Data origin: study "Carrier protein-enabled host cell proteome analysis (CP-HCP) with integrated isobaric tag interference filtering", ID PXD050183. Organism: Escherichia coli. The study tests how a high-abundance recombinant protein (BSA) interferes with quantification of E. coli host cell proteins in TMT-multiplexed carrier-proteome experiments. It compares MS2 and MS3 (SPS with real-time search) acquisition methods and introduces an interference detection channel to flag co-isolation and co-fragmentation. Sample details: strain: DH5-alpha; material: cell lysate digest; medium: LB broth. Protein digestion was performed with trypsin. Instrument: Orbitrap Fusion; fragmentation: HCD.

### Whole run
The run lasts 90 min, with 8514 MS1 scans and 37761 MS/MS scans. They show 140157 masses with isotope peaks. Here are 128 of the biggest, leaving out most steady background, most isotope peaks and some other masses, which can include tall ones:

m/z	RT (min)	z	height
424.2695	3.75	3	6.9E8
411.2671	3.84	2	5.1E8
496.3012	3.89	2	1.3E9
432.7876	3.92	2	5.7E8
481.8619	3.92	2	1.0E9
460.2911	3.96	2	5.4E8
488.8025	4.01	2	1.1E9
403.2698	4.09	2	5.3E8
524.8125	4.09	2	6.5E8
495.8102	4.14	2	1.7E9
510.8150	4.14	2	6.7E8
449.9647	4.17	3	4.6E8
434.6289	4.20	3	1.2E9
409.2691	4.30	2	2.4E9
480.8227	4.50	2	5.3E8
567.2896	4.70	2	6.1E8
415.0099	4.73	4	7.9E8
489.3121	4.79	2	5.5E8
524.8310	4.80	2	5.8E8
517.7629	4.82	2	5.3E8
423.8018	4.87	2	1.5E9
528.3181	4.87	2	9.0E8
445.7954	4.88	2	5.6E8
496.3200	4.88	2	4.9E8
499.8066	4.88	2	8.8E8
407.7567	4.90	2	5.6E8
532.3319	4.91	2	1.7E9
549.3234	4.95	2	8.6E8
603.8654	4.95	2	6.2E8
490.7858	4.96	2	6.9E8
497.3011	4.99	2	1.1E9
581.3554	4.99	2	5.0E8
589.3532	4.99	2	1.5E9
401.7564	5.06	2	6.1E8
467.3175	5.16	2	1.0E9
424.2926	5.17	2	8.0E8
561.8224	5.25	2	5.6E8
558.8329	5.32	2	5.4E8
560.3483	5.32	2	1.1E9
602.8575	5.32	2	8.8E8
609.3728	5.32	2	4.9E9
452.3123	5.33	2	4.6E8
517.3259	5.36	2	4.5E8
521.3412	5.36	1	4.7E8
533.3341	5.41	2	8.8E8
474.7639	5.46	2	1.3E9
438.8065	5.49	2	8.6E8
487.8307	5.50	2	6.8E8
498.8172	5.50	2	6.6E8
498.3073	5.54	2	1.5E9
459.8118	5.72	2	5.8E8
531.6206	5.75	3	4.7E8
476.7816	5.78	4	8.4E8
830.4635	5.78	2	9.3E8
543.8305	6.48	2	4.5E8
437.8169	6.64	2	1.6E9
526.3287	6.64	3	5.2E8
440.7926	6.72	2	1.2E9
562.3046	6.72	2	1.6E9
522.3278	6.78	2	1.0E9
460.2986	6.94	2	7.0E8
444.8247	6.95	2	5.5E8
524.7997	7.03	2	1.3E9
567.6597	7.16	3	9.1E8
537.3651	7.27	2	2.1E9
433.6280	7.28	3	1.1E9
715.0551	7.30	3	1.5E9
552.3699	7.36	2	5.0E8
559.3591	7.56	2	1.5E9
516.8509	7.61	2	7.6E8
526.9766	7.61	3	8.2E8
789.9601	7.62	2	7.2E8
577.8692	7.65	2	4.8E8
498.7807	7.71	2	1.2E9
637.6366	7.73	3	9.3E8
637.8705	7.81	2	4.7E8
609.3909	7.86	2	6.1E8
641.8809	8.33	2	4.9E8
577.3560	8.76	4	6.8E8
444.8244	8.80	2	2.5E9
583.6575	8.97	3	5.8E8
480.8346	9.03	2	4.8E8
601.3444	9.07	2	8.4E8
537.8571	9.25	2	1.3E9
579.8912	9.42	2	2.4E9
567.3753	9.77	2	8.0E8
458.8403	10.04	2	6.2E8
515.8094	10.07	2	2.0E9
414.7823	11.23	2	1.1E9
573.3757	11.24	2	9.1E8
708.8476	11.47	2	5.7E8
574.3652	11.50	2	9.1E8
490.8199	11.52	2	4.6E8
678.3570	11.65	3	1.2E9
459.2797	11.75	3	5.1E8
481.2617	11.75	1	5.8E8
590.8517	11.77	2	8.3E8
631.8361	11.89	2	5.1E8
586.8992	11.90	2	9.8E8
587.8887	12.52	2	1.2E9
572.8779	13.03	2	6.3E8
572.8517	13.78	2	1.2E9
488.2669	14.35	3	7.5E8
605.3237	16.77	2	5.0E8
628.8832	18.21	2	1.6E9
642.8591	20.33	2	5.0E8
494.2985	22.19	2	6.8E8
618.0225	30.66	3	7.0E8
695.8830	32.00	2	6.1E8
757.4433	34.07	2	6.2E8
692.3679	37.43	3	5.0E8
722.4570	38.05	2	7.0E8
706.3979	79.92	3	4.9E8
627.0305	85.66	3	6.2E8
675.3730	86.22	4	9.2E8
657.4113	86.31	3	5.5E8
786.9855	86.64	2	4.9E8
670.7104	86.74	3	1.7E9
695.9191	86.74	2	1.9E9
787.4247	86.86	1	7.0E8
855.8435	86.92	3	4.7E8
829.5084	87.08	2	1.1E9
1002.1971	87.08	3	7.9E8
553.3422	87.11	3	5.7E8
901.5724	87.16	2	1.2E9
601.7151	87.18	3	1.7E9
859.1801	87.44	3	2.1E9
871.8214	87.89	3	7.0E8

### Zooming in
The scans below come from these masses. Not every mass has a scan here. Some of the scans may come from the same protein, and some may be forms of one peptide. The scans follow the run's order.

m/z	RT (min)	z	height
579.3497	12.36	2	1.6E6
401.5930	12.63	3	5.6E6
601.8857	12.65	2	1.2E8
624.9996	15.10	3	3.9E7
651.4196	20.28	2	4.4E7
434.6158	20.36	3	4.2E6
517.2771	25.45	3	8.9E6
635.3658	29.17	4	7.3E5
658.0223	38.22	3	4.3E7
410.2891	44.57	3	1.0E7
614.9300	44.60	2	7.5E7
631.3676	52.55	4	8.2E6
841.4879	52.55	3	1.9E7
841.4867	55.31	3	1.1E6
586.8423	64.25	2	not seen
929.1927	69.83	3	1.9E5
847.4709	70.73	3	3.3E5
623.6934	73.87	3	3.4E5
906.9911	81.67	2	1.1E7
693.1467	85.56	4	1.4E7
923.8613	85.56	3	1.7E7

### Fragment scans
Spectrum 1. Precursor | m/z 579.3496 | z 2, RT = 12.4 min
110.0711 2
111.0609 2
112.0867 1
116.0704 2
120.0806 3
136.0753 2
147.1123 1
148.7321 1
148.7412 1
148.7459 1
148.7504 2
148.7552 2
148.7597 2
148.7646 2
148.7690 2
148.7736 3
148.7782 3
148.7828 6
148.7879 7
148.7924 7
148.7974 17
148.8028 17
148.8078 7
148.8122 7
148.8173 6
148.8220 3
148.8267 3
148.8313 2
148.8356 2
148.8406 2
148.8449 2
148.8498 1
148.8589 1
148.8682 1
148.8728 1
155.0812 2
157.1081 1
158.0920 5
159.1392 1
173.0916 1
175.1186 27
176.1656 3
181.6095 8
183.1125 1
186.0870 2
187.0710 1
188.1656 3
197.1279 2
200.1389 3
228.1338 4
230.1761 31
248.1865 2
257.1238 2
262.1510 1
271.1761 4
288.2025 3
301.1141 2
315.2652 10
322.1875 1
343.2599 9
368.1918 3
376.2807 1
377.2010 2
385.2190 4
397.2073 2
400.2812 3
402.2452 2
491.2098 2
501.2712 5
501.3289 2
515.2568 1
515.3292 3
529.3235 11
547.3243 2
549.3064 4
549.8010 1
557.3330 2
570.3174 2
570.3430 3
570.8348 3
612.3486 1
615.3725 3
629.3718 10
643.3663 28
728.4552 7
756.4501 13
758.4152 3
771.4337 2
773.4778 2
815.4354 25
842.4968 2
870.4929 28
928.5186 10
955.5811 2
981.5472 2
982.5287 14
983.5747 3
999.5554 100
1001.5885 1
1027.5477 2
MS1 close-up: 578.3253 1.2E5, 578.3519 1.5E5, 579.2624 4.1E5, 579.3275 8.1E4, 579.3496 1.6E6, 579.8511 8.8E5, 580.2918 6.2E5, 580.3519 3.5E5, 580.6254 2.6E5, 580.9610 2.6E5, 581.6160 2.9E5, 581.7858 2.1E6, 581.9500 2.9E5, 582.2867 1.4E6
Assigned peaks: 643.37: b4, 870.49: b6, 175.12: y1, 815.44: y7, 756.45: b5, 529.32: b3, 315.27: a1, 629.37: y5, 343.26: b1, 728.46: a5, 158.09: y1-NH3, 271.18: y2-NH3, 385.22: y3-NH3, 288.20: y2, 570.34: precursor-H2O++, 570.83: precursor-NH3++, 515.33: y4, 400.28: b2, 758.42: y6, 983.57: b7, 501.33: a3, 842.50: a6, 955.58: a7, 301.11: int. GEN, 402.25: y3, 112.09: immonium R-NH3, 157.11: y1-H2O, 612.35: y5-NH3
Peptide: (tmt)-IGENINIR
Est. probability: 99%
Protein: Elongation factor Ts (tsf, P0A6P3)

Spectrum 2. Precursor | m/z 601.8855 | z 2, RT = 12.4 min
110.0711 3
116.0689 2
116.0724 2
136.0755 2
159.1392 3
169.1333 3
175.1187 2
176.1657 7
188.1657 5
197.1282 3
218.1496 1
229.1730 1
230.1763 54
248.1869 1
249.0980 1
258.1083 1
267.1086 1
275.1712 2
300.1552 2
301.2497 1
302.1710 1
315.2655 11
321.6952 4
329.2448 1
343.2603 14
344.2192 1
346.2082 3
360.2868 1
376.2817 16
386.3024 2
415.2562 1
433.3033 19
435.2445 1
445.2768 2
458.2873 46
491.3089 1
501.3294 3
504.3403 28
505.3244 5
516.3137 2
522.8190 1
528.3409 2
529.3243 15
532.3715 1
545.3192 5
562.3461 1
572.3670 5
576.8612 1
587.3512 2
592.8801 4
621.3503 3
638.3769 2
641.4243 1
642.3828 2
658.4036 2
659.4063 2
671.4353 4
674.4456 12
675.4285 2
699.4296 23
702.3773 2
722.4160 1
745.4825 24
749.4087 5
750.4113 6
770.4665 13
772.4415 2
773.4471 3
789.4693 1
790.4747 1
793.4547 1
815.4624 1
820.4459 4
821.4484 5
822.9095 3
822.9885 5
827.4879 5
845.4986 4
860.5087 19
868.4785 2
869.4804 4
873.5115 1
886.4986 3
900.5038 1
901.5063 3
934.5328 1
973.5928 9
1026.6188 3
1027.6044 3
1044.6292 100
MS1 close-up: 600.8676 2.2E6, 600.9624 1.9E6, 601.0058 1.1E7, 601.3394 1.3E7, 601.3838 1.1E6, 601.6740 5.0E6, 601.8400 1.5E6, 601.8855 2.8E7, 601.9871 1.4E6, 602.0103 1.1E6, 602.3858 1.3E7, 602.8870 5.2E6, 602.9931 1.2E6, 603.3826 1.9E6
Assigned peaks: 458.29: b2, 504.34: y3, 745.48: y6, 699.43: b5, 860.51: y7, 433.30: y2, 376.28: y1, 529.32: b3, 343.26: b1, 770.47: b6, 674.45: y5, 315.27: a1, 827.49: b7, 671.44: a5, 592.88: precursor-H2O++, 501.33: a3
Peptide: (tmt)-LDAAVAGK(tmt)
Est. probability: 98%
Protein: Elongation factor Ts (tsf, P0A6P3)

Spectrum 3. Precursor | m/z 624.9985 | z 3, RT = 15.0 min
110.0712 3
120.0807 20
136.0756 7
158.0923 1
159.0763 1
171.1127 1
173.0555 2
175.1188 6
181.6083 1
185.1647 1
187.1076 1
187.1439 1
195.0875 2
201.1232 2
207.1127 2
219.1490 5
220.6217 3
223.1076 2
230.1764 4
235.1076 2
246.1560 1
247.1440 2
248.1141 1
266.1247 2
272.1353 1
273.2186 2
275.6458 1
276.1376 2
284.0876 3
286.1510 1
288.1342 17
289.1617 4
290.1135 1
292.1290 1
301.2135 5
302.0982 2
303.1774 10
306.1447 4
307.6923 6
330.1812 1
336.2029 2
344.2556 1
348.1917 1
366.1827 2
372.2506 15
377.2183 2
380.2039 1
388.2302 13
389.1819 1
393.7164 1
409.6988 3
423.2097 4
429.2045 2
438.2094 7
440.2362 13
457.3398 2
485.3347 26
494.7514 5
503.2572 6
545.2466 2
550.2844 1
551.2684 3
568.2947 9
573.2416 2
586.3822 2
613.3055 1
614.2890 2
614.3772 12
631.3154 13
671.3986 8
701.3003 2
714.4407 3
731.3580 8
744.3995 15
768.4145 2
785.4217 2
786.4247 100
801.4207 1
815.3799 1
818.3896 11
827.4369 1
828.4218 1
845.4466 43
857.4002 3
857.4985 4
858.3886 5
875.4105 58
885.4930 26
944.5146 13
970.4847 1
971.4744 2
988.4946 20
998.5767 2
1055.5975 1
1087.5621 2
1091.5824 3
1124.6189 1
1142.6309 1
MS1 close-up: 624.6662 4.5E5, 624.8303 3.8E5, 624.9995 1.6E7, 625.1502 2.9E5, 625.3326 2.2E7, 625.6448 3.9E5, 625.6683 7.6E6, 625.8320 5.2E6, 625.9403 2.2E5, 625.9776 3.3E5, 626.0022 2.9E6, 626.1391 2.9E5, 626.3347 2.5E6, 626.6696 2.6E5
Assigned peaks: 786.42: b6, 875.41: y8, 885.49: b7, 988.49: y9, 440.24: y4, 614.38: b4, 818.39: y7, 303.18: y3, 568.29: y5, 731.36: y6, 671.40: b5, 438.21: y8++, 136.08: immonium Y, 175.12: y1, 858.39: y8-NH3, 494.75: y9++, 857.50: a7, 423.21: y4-NH3, 409.70: y7++, 110.07: immonium H, 220.62: y4++, 857.40: y8-H2O, 551.27: y5-NH3, 284.09: int. EGD-H2O, 302.10: int. EGD, 998.58: b8, 366.18: y6++, 971.47: y9-NH3, 768.41: b6-H2O, 276.14: y5-NH3++, 266.12: int. QH, 1087.56: y10, 195.09: int. HG, 173.06: int. GD, 429.20: y8-H2O++, 158.09: y1-NH3, 171.11: int. LG, 1124.62: b10-H2O, 1055.60: b9, 246.16: y2, 1142.63: b10, 292.13: int. YQ, 970.48: y9-H2O, 286.15: y3-NH3
Peptide: (tmt)-AALEGDVLGSYQHGAR
Est. probability: 99%
Protein: Elongation factor Ts (tsf, P0A6P3)

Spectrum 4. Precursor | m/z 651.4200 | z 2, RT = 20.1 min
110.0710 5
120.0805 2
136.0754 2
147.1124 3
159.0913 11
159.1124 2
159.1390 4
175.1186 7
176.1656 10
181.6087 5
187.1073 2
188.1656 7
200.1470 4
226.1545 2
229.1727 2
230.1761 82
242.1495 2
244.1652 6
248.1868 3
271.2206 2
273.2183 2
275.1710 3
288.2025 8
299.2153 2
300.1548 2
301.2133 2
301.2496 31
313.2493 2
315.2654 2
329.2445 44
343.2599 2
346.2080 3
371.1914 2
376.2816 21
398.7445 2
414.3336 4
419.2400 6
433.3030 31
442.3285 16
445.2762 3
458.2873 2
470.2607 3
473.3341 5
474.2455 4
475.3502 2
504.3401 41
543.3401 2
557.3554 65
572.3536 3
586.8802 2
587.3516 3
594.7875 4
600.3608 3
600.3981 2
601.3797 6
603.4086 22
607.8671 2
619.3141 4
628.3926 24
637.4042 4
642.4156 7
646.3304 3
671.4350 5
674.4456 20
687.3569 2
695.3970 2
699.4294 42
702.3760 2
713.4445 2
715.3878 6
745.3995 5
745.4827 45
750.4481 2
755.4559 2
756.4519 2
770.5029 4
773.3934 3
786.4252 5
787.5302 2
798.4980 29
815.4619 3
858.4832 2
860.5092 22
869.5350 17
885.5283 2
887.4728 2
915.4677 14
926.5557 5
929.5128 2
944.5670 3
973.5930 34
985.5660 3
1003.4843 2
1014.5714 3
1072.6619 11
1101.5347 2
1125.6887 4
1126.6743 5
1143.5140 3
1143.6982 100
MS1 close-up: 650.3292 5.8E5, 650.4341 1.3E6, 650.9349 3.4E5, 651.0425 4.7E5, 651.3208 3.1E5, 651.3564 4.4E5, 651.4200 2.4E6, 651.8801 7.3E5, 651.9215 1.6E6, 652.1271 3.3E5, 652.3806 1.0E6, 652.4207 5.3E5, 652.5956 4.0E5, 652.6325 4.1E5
Relative to scan 2, the neutral mass is about 99.07 Da heavier. Recurring here: that scan's y1, y2, y3, y5, y6 and y7. Shifted by that mass: that scan's b1 to 442.33 (b2 here), b2 to 557.36 (b3 here), b3 to 628.39 (b4 here), b5 to 798.50 (b6 here), b6 to 869.54 (b7 here).
Assigned peaks: 557.36: b3, 745.48: y6, 329.24: b1, 699.43: b5, 504.34: y3, 973.59: y8, 301.25: a1, 433.30: y2, 798.50: b6, 628.39: b4, 603.41: y4, 860.51: y7, 376.28: y1, 674.45: y5, 869.54: b7, 442.33: b2, 642.42: precursor-H2O++, 671.44: a5, 926.56: b8, 770.50: a6, 414.33: a2, 600.40: a4
Peptide: (tmt)-VLDAAVAGK(tmt)
Est. probability: 99%
Protein: Elongation factor Ts (tsf, P0A6P3)

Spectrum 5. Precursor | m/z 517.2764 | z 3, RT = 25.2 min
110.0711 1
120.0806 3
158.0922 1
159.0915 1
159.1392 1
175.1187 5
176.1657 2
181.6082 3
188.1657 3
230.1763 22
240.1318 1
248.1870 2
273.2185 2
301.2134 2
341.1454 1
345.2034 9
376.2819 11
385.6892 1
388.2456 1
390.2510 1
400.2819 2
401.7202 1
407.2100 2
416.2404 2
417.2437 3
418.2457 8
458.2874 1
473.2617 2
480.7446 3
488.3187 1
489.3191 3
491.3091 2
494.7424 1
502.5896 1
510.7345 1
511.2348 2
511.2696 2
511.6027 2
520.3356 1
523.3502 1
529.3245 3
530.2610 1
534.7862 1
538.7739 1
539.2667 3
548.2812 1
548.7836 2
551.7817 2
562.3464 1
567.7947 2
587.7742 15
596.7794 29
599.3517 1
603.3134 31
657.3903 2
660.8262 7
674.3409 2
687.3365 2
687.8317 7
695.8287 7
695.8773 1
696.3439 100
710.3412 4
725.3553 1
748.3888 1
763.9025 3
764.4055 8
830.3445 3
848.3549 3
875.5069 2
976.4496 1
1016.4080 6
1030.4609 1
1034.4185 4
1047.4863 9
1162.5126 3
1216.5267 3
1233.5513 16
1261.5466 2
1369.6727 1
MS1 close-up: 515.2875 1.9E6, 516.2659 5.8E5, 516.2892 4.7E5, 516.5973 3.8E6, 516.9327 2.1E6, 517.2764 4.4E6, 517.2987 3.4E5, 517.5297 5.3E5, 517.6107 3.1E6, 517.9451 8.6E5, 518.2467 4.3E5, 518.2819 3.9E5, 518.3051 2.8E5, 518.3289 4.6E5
Assigned peaks: -
Peptide: none found

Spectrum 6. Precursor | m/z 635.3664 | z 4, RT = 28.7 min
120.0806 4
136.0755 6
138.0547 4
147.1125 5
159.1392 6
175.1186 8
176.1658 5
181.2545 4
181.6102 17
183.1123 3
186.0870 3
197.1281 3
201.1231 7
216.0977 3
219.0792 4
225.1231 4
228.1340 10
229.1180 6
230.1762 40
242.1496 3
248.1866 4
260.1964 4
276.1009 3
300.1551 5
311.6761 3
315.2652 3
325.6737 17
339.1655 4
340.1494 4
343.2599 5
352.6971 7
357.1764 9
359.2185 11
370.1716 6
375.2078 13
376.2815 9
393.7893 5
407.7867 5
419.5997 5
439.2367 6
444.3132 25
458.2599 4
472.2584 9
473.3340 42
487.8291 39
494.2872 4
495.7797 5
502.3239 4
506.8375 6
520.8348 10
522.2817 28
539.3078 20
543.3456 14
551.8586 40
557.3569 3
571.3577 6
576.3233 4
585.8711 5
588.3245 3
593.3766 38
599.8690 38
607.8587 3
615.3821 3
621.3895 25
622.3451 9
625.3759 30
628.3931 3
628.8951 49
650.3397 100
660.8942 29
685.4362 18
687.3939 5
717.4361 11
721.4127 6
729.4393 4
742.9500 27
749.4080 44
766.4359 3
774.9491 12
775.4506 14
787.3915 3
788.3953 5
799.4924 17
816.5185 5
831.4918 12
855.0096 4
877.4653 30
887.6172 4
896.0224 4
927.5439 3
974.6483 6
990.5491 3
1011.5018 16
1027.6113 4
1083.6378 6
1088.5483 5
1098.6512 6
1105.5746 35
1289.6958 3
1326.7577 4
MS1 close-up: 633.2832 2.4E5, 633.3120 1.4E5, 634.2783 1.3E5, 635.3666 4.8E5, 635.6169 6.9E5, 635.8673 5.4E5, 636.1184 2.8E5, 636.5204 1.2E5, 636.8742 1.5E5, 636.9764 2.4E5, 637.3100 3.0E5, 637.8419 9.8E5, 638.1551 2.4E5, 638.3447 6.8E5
Assigned peaks: 650.34: b3, 628.90: y8-CH4SO++, 749.41: b4, 473.33: y2, 551.86: y6++, 487.83: y5++, 593.38: y7-CH4SO++, 1105.57: b7, 625.38: y7++, 877.47: b5, 660.89: y8++, 522.28: b2, 742.95: y10-CH4SO++, 444.31: y4++, 685.44: y9-CH4SO++, 799.49: y11-CH4SO++, 775.45: y10++ isotope, 543.35: y6-NH3++, 831.49: y11++, 774.95: y10++, 359.22: b1, 717.44: y9++, 228.13: int. QV, 622.35: a3, 376.28: y1, 201.12: int. LD-CO, 721.41: a4, 974.65: y5, 136.08: immonium Y, 229.12: int. LD, 1088.55: b7-NH3, 300.16: int. DIA, 502.32: int. SGK(tmt), 494.29: a2, 887.62: y4, 990.55: b6, 766.44: y10-NH3++, 242.15: int. QL, 216.10: int. QS, 276.10: int. M(ox)Q, 1289.70: b9
Peptide: (tmt)-EYQVQLDIAM(ox)QSGK(tmt)PK(tmt)
Est. probability: 99%
Protein: Elongation factor Ts (tsf, P0A6P3)

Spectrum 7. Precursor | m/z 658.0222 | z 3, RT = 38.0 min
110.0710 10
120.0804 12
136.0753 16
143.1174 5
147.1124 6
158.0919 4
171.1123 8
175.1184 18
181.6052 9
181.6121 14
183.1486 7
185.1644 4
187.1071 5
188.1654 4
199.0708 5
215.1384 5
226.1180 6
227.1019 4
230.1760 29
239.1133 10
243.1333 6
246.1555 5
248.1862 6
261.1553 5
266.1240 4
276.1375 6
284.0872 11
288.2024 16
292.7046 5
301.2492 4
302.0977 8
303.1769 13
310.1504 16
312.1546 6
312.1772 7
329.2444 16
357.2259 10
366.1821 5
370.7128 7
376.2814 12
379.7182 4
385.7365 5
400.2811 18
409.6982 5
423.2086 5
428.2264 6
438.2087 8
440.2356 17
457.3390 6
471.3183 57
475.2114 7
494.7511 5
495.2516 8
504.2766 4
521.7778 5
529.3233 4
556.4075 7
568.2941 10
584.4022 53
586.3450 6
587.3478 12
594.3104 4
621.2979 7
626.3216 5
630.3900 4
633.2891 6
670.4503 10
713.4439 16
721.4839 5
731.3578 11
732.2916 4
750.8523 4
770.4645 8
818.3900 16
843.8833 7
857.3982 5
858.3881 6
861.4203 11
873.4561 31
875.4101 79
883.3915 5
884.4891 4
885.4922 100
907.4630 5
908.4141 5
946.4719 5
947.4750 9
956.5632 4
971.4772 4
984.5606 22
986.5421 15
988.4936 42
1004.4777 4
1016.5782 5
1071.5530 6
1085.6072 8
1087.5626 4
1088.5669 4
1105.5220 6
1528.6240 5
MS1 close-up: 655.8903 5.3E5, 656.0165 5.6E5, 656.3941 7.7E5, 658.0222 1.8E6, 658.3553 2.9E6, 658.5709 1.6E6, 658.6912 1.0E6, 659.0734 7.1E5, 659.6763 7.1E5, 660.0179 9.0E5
Compared with scan 3, the neutral mass is about 99.07 Da heavier. Shared peaks include scan 3's y6++, y7, y7++, y8, y8++, y9, y9++ and y10. Moved by the same mass: scan 3's b4 to 713.44 (b5 here), b5 to 770.46 (b6 here), b6 to 885.49 (b7 here), b7 to 984.56 (b8 here).
Assigned peaks: 885.49: b7, 875.41: y8, 584.40: b4, 988.49: y9, 984.56: b8, 175.12: y1, 440.24: y4, 136.08: immonium Y, 818.39: y7, 713.44: b5, 303.18: y3, 731.36: y6, 284.09: int. EGD-H2O, 568.29: y5, 110.07: immonium H, 438.21: y8++, 770.46: b6, 171.11: int. LG, 302.10: int. EGD, 621.30: y12-H2O++, 243.13: int. LE, 276.14: y5-NH3++, 858.39: y8-NH3, 494.75: y9++, 215.14: int. LE-CO, 143.12: int. LG-CO, 423.21: y4-NH3, 409.70: y7++, 366.18: y6++, 857.40: y8-H2O, 246.16: y2, 956.56: a8, 971.48: y9-NH3, 1088.57: y10 isotope, 158.09: y1-NH3, 266.12: int. QH, 1087.56: y10
Peptide: (tmt)-VAALEGDVLGSYQHGAR
Est. probability: 99%
Protein: Elongation factor Ts (tsf, P0A6P3)

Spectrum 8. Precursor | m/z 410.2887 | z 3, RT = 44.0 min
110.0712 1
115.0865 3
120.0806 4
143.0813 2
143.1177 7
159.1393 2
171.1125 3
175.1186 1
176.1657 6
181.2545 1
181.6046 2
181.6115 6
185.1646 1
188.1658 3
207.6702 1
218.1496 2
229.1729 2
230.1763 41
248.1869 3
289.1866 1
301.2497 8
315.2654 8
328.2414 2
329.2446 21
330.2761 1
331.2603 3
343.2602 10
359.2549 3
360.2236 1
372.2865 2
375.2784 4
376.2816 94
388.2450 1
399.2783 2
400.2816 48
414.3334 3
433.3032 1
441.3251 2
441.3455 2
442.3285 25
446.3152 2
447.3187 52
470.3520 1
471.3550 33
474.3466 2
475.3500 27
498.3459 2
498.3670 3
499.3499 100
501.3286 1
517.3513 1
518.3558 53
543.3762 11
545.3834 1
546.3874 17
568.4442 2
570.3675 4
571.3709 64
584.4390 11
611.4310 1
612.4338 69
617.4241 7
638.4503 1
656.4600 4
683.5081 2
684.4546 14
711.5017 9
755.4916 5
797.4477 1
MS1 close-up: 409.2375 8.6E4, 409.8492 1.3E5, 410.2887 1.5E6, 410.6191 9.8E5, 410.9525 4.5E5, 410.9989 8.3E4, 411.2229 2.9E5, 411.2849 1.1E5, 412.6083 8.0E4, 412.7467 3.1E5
Assigned peaks: 499.35: b3, 376.28: y1, 612.43: b4, 518.36: y3, 447.32: y2, 400.28: b2, 471.36: a3, 584.44: a4, 343.26: b1, 711.50: b5, 315.27: a1, 617.42: y4, 359.25: y1-NH3, 372.29: a2, 683.51: a5, 501.33: y3-NH3
Peptide: (tmt)-IGVLVAAK(tmt)
Est. probability: 99%
Protein: Elongation factor Ts (tsf, P0A6P3)

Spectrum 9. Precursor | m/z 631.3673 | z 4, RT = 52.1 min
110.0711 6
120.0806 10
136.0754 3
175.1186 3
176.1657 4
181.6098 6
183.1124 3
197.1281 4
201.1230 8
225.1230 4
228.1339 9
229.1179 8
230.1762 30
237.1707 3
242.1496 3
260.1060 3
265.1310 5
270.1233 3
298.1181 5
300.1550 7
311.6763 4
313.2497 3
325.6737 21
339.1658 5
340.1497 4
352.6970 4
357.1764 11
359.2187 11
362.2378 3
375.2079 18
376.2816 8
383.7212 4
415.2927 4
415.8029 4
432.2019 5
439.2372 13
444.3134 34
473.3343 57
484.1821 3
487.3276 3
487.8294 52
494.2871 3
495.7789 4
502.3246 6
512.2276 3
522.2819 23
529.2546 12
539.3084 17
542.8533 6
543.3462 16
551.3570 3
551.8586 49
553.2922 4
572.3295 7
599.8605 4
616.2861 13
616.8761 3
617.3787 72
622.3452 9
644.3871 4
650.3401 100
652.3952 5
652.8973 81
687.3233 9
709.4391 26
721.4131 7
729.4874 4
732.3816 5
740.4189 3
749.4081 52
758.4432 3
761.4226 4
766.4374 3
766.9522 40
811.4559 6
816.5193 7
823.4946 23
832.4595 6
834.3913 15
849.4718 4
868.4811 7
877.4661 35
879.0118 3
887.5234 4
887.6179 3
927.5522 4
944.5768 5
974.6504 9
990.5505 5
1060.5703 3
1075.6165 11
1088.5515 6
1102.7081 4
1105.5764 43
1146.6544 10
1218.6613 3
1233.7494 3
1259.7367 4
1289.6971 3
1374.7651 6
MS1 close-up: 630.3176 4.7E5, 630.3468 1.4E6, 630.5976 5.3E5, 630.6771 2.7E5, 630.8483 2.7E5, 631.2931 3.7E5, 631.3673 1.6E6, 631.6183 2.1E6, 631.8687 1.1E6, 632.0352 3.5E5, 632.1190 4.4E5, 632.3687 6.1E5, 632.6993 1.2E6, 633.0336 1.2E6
Relative to scan 6, the neutral mass is about 16.00 Da lighter. The peaks in common include that scan's b9, y1, y2, y4, y4++, y5, y5++ and y6++. Shifted by that mass, divided by the ion's charge: scan 6's y7++ to 617.38, y8++ to 652.90, y9++ to 709.44, y10++ to 766.95, y11++ to 823.49.
Assigned peaks: 650.34: b3, 652.90: y8++, 617.38: y7++, 473.33: y2, 749.41: b4, 487.83: y5++, 551.86: y6++, 1105.58: b7, 766.95: y10++, 877.47: b5, 444.31: y4++, 709.44: y9++, 522.28: b2, 823.49: y11++, 543.35: y6-NH3++, 359.22: b1, 622.35: a3, 228.13: int. QV, 974.65: y5, 229.12: int. LD, 376.28: y1, 201.12: int. LD-CO, 721.41: a4, 542.85: y6-H2O++, 1088.55: b7-NH3, 502.32: int. SGK(tmt), 990.55: b6, 732.38: b4-NH3, 1102.71: y6, 887.52: y12++, 644.39: y8-NH3++, 849.47: a5, 415.80: y3++, 415.29: int. GK(tmt), 494.29: a2, 887.62: y4, 242.15: int. QL, 1289.70: b9, 1218.66: b8, 237.17: y2++, 136.08: immonium Y, 879.01: y12-NH3++, 758.44: y10-NH3++, 1233.75: y7
Peptide: (tmt)-EYQVQLDIAMQSGK(tmt)PK(tmt)
Est. probability: 99%
Protein: Elongation factor Ts (tsf, P0A6P3)

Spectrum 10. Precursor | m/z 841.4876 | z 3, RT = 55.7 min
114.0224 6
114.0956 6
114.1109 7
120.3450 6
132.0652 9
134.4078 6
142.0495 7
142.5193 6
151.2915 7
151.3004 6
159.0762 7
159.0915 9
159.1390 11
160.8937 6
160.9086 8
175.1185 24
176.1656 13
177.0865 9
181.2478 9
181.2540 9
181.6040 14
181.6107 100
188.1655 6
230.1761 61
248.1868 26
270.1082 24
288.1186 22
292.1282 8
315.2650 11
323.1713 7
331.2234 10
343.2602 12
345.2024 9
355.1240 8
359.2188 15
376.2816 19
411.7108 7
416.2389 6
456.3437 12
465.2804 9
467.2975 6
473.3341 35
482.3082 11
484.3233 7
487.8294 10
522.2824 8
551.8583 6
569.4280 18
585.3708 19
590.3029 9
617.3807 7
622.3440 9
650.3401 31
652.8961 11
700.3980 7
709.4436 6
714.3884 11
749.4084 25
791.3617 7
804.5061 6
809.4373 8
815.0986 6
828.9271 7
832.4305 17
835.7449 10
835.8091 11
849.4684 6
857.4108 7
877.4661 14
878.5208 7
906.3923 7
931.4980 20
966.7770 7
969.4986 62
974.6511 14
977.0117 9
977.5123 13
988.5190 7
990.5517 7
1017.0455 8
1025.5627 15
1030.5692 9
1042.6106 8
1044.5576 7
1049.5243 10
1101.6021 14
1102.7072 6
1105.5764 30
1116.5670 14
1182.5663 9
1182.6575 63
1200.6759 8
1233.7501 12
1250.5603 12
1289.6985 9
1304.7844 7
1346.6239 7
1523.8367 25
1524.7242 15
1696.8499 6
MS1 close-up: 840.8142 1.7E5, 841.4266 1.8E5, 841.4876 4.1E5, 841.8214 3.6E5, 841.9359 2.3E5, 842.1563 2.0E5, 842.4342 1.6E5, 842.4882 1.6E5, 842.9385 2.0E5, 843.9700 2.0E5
Same neutral mass as scan 9, at another charge, but 4 min later. Shared peaks include scan 9's y5, y5++, y6, y6++, y7, y7++, y8++ and y9++.
Assigned peaks: 473.33: y2, 650.34: b3, 1105.58: b7, 749.41: b4, 376.28: y1, 1025.56: b14++, 359.22: b1, 974.65: y5, 877.47: b5, 1233.75: y7, 835.81: precursor-NH3+++, 652.90: y8++, 487.83: y5++, 331.22: a1, 1289.70: b9, 622.34: a3, 1200.68: b8-H2O, 522.28: b2, 1017.05: b14-NH3++, 990.55: b6, 878.52: y12-H2O++, 1304.78: y8, 617.38: y7++, 1102.71: y6, 551.86: y6++, 709.44: y9++, 849.47: a5
Peptide: (tmt)-EYQVQLDIAMQSGK(tmt)PK(tmt)
Est. probability: 99%
Protein: Elongation factor Ts (tsf, P0A6P3)

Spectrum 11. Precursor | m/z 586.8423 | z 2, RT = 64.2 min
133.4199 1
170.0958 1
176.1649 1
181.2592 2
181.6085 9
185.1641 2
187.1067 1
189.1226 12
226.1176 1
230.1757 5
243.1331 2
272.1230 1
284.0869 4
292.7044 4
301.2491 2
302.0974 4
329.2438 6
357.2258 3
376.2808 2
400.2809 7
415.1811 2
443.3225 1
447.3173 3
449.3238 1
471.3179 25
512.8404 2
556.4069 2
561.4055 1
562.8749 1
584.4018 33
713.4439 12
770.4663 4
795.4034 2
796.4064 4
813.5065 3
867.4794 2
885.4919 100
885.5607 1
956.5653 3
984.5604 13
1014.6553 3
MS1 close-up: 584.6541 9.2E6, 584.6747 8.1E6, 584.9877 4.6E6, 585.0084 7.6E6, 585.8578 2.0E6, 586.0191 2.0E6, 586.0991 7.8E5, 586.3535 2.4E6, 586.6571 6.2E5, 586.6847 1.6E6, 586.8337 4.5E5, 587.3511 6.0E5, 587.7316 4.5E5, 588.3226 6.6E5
Relative to scan 7, the neutral mass is about 799.37 Da lighter. The peaks in common include scan 7's b4, b5, b6, b7 and b8. Shifted by that mass: scan 7's y9 to 189.12 (y2 here).
Assigned peaks: 885.49: b7, 584.40: b4, 471.32: b3, 984.56: b8, 189.12: y2, 713.44: b5, 400.28: b2, 329.24: b1, 770.47: b6, 956.57: a8, 556.41: a4, 301.25: a1, 867.48: b7-H2O, 443.32: a3
Peptide: (tmt)-VAALEGDVLG
Est. probability: 99%
Protein: Elongation factor Ts (tsf, P0A6P3)

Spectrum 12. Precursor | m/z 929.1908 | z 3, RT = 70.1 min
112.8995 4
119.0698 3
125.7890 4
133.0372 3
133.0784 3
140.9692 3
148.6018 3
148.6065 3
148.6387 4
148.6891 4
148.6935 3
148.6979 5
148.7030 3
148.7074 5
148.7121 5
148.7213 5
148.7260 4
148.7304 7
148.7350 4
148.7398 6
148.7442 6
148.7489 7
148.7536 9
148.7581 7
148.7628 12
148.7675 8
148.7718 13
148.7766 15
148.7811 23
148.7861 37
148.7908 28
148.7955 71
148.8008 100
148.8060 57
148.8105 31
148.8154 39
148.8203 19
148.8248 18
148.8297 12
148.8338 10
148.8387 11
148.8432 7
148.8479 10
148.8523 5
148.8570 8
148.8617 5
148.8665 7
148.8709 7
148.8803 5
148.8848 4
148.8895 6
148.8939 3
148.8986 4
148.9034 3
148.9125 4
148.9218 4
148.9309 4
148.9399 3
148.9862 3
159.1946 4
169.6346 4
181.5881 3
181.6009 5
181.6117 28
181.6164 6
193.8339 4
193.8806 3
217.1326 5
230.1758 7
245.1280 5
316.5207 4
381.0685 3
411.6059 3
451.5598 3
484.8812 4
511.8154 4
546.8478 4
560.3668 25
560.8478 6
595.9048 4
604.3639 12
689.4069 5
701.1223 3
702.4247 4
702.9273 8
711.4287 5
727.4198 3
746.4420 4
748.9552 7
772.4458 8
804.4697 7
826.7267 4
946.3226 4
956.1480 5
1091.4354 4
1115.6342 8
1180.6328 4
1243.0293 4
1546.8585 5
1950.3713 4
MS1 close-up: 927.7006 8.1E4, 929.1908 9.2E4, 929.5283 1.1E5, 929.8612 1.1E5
Assigned peaks: 560.37: y3, 604.36: b7++, 772.45: y5-CH4SO, 1115.63: y8-CH4SO, 560.85: b6++, 689.41: y4, 711.43: b9++, 702.42: b9-H2O++
Peptide: (tmt)-K(tmt)FTGEVSLTGQPFVM(ox)EPSK(tmt)
Est. probability: 90%
Protein: Elongation factor Ts (tsf, P0A6P3)

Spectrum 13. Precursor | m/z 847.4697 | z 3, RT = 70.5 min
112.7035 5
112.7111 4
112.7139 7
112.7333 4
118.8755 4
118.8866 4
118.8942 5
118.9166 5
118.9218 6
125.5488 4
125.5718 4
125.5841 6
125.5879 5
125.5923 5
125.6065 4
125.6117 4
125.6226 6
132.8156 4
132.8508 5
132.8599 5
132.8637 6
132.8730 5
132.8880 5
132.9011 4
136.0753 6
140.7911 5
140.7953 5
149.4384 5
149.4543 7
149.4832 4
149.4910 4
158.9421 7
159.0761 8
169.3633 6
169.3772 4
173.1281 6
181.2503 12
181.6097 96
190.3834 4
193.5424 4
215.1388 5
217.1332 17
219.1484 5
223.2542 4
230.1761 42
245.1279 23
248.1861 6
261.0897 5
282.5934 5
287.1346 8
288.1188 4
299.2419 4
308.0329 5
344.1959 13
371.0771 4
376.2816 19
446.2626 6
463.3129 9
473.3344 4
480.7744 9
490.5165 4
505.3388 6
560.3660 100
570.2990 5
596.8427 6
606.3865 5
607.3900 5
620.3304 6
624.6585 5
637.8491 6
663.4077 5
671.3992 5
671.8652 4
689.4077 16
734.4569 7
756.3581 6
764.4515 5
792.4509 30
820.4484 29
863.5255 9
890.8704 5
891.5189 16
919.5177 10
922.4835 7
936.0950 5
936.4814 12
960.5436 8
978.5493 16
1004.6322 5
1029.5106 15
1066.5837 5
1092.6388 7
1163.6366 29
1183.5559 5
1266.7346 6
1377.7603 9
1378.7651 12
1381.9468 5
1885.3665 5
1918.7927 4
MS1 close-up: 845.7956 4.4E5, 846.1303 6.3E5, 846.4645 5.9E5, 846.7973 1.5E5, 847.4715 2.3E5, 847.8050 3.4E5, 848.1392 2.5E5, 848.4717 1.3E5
Assigned peaks: 560.37: y3, 792.45: b5, 820.45: y5, 1163.64: y8, 376.28: y1, 689.41: y4, 978.55: b7, 891.52: b6, 1378.77: b11 isotope, 919.52: y6, 463.31: y2, 480.77: b7-H2O++, 1377.76: b11, 863.53: a6, 960.54: b7-H2O, 287.13: int. TGQ, 446.26: b6++, 637.85: y9-NH3++, 596.84: b9++, 505.34: b2, 1066.58: y7, 671.40: y4-H2O, 764.45: a5, 663.41: b4, 606.39: b3, 288.12: int. TGE
Peptide: K(tmt)FTGEVSLTGQPFVMEPSK(tmt)
Est. probability: 99%
Protein: Elongation factor Ts (tsf, P0A6P3)

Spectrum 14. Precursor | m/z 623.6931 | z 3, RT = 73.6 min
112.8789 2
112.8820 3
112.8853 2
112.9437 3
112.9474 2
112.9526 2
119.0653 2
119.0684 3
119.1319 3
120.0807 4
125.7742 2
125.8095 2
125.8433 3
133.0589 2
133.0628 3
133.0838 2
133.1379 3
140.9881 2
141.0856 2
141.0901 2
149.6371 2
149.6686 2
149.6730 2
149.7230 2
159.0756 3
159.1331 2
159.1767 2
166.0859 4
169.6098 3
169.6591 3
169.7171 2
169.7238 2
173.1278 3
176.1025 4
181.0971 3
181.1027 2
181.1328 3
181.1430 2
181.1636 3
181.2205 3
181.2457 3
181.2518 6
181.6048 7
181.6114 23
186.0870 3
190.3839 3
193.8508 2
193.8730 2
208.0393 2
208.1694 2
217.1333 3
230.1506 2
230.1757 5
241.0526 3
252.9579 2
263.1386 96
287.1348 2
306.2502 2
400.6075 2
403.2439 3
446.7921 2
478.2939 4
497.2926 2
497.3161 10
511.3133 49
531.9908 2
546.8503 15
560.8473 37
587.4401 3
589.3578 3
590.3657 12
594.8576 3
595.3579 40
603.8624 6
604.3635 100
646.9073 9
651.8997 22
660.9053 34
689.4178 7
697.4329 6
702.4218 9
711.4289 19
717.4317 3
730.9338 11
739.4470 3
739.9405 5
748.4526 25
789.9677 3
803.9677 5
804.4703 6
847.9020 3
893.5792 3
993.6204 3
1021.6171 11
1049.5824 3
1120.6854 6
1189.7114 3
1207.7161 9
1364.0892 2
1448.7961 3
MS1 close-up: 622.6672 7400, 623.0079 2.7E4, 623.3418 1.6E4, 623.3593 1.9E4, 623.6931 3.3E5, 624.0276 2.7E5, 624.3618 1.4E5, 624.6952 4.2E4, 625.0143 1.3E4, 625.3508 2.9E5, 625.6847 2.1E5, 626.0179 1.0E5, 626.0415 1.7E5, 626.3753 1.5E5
Relative to scan 12, the neutral mass is about 916.49 Da lighter. Shared peaks include that scan's b6++, b7++ and b9++.
Assigned peaks: 604.36: b7++, 263.14: y2, 511.31: b5++, 595.36: b7-H2O++, 560.85: b6++, 660.91: b8++, 651.90: b8-H2O++, 711.43: b9++, 1021.62: b5, 730.93: b10-H2O++, 1207.72: b7, 702.42: b9-H2O++, 1120.69: b6, 804.47: b11++ isotope, 739.94: b10++, 803.97: b11++, 166.09: y1, 120.08: immonium F, 186.09: int. GQ, 993.62: a5, 1189.71: b7-H2O, 287.13: int. TGQ, 446.79: b4++
Peptide: (tmt)-K(tmt)FTGEVSLTGQPF
Est. probability: 99%
Protein: Elongation factor Ts (tsf, P0A6P3)

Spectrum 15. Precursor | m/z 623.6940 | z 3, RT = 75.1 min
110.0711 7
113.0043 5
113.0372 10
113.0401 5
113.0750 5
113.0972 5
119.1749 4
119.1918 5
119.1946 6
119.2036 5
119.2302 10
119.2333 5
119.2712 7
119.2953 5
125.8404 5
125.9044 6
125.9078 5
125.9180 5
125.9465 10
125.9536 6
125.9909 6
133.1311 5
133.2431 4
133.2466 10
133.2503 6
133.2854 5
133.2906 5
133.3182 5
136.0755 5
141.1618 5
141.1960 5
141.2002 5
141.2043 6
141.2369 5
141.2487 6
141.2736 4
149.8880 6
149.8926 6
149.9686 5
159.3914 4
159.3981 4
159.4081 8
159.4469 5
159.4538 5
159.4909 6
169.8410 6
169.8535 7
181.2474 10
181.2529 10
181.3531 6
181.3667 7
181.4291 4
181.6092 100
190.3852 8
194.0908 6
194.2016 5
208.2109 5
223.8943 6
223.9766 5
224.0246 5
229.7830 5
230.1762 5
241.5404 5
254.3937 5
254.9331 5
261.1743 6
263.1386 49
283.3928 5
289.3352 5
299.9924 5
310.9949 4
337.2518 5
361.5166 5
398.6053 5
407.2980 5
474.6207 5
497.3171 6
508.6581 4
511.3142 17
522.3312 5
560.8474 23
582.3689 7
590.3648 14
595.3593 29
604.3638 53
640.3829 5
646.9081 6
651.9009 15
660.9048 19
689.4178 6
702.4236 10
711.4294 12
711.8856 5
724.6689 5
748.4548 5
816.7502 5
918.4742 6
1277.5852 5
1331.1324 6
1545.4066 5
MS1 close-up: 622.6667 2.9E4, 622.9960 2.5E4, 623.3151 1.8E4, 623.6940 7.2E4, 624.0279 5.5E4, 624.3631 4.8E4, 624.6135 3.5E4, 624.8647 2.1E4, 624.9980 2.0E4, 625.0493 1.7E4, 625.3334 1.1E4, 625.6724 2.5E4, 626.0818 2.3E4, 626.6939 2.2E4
Same precursor as scan 14, but 2 min later. Recurring here: that scan's b5++, b6++, b7++, b8++, b9++ and y2.
Assigned peaks: 604.36: b7++, 263.14: y2, 595.36: b7-H2O++, 560.85: b6++, 660.90: b8++, 511.31: b5++, 651.90: b8-H2O++, 711.43: b9++, 702.42: b9-H2O++
Peptide: (tmt)-K(tmt)FTGEVSLTGQPF
Est. probability: 99%
Protein: Elongation factor Ts (tsf, P0A6P3)

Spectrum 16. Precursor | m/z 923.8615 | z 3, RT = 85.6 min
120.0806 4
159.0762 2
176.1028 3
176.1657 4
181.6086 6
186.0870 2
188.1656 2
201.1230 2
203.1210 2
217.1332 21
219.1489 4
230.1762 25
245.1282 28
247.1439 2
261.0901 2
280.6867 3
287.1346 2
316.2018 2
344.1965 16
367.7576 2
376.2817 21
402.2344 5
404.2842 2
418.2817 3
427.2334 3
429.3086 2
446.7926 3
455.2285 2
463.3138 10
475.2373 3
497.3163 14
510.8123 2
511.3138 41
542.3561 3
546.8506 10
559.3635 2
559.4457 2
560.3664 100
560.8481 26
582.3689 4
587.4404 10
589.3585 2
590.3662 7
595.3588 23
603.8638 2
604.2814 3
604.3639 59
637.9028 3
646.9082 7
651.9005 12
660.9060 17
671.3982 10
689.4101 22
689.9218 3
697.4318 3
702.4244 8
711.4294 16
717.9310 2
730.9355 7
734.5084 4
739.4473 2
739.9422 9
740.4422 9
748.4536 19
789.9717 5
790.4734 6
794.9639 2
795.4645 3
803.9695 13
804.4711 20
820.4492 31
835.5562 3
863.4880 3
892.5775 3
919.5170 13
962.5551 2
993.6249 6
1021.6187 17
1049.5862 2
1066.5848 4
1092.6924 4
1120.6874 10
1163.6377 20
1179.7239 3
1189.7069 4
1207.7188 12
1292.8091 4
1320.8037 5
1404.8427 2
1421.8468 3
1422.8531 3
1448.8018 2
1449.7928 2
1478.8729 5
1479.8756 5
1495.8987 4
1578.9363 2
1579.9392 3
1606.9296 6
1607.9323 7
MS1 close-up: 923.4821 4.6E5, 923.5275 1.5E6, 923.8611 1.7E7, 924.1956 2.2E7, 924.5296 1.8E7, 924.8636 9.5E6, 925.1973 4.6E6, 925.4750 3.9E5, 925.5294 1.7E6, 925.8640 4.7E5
Compared with scan 13, this peptide measures about 229.18 Da heavier. The peaks in common include that scan's y1, y2, y3, y4, y5, y6, y7 and y8. Shifted by that mass: scan 13's b2 to 734.51, b3 to 835.56, b4 to 892.58, b5 to 1021.62, b6 to 1120.69.
Assigned peaks: 560.37: y3, 604.36: b7++, 511.31: b5++, 820.45: y5, 560.85: b6++, 595.36: b7-H2O++, 689.41: y4, 376.28: y1, 804.47: b11++ isotope, 1163.64: y8, 660.91: b8++, 1021.62: b5, 711.43: b9++, 803.97: b11++, 919.52: y6, 1207.72: b7, 651.90: b8-H2O++, 671.40: y4-H2O, 1120.69: b6, 463.31: y2, 587.44: b1, 740.44: b10++ isotope, 739.94: b10++, 702.42: b9-H2O++, 730.94: b10-H2O++, 1607.93: b11 isotope, 993.62: a5, 1606.93: b11, 1320.80: b8, 1479.88: b10 isotope, 1478.87: b10, 1066.58: y7, 120.08: immonium F, 734.51: b2, 1092.69: a6, 1292.81: a8, 1189.71: b7-H2O, 835.56: b3, 1579.94: a11 isotope, 418.28: b3++, 892.58: b4, 446.79: b4++, 1422.85: b9 isotope, 280.69: y3++, 604.28: int. PFVME, 542.36: y3-H2O, 1421.85: b9, 1179.72: a7, 795.46: b11-NH3++, 1578.94: a11, 794.96: b11-H2O++, 559.45: a1, 1449.79: y11, 367.76: b2++, 159.08: int. TG, 1404.84: b9-NH3
Peptide: (tmt)-K(tmt)FTGEVSLTGQPFVMEPSK(tmt)
Est. probability: 99%
Protein: Elongation factor Ts (tsf, P0A6P3)

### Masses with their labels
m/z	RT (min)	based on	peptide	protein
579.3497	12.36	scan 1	(tmt)-IGENINIR	tsf
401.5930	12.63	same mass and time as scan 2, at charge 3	(tmt)-LDAAVAGK(tmt)	tsf
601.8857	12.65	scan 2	(tmt)-LDAAVAGK(tmt)	tsf
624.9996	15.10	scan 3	(tmt)-AALEGDVLGSYQHGAR	tsf
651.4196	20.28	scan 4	(tmt)-VLDAAVAGK(tmt)	tsf
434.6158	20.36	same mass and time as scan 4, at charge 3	(tmt)-VLDAAVAGK(tmt)	tsf
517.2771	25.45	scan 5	unknown	-
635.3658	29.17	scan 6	(tmt)-EYQVQLDIAM(ox)QSGK(tmt)PK(tmt)	tsf
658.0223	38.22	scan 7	(tmt)-VAALEGDVLGSYQHGAR	tsf
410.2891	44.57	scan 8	(tmt)-IGVLVAAK(tmt)	tsf
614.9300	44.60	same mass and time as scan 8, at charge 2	(tmt)-IGVLVAAK(tmt)	tsf
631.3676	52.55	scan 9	(tmt)-EYQVQLDIAMQSGK(tmt)PK(tmt)	tsf
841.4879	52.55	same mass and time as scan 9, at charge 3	(tmt)-EYQVQLDIAMQSGK(tmt)PK(tmt)	tsf
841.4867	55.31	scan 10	(tmt)-EYQVQLDIAMQSGK(tmt)PK(tmt)	tsf
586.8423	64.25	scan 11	(tmt)-VAALEGDVLG	tsf
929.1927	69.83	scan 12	(tmt)-K(tmt)FTGEVSLTGQPFVM(ox)EPSK(tmt)	tsf
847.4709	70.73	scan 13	K(tmt)FTGEVSLTGQPFVMEPSK(tmt)	tsf
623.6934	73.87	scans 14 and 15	(tmt)-K(tmt)FTGEVSLTGQPF	tsf
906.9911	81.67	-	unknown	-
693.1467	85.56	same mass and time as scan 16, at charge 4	(tmt)-K(tmt)FTGEVSLTGQPFVMEPSK(tmt)	tsf
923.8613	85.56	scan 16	(tmt)-K(tmt)FTGEVSLTGQPFVMEPSK(tmt)	tsf

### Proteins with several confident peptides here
- Scans 1, 2, 3, 4, 6, 7, 8, 9, 10, 11, 12, 13, 14, 15 and 16: 10 peptides of Elongation factor Ts (tsf, P0A6P3). These scans cover residues 96-104, 126-133, 135-159, 194-209 and 222-240 of its 283 residues.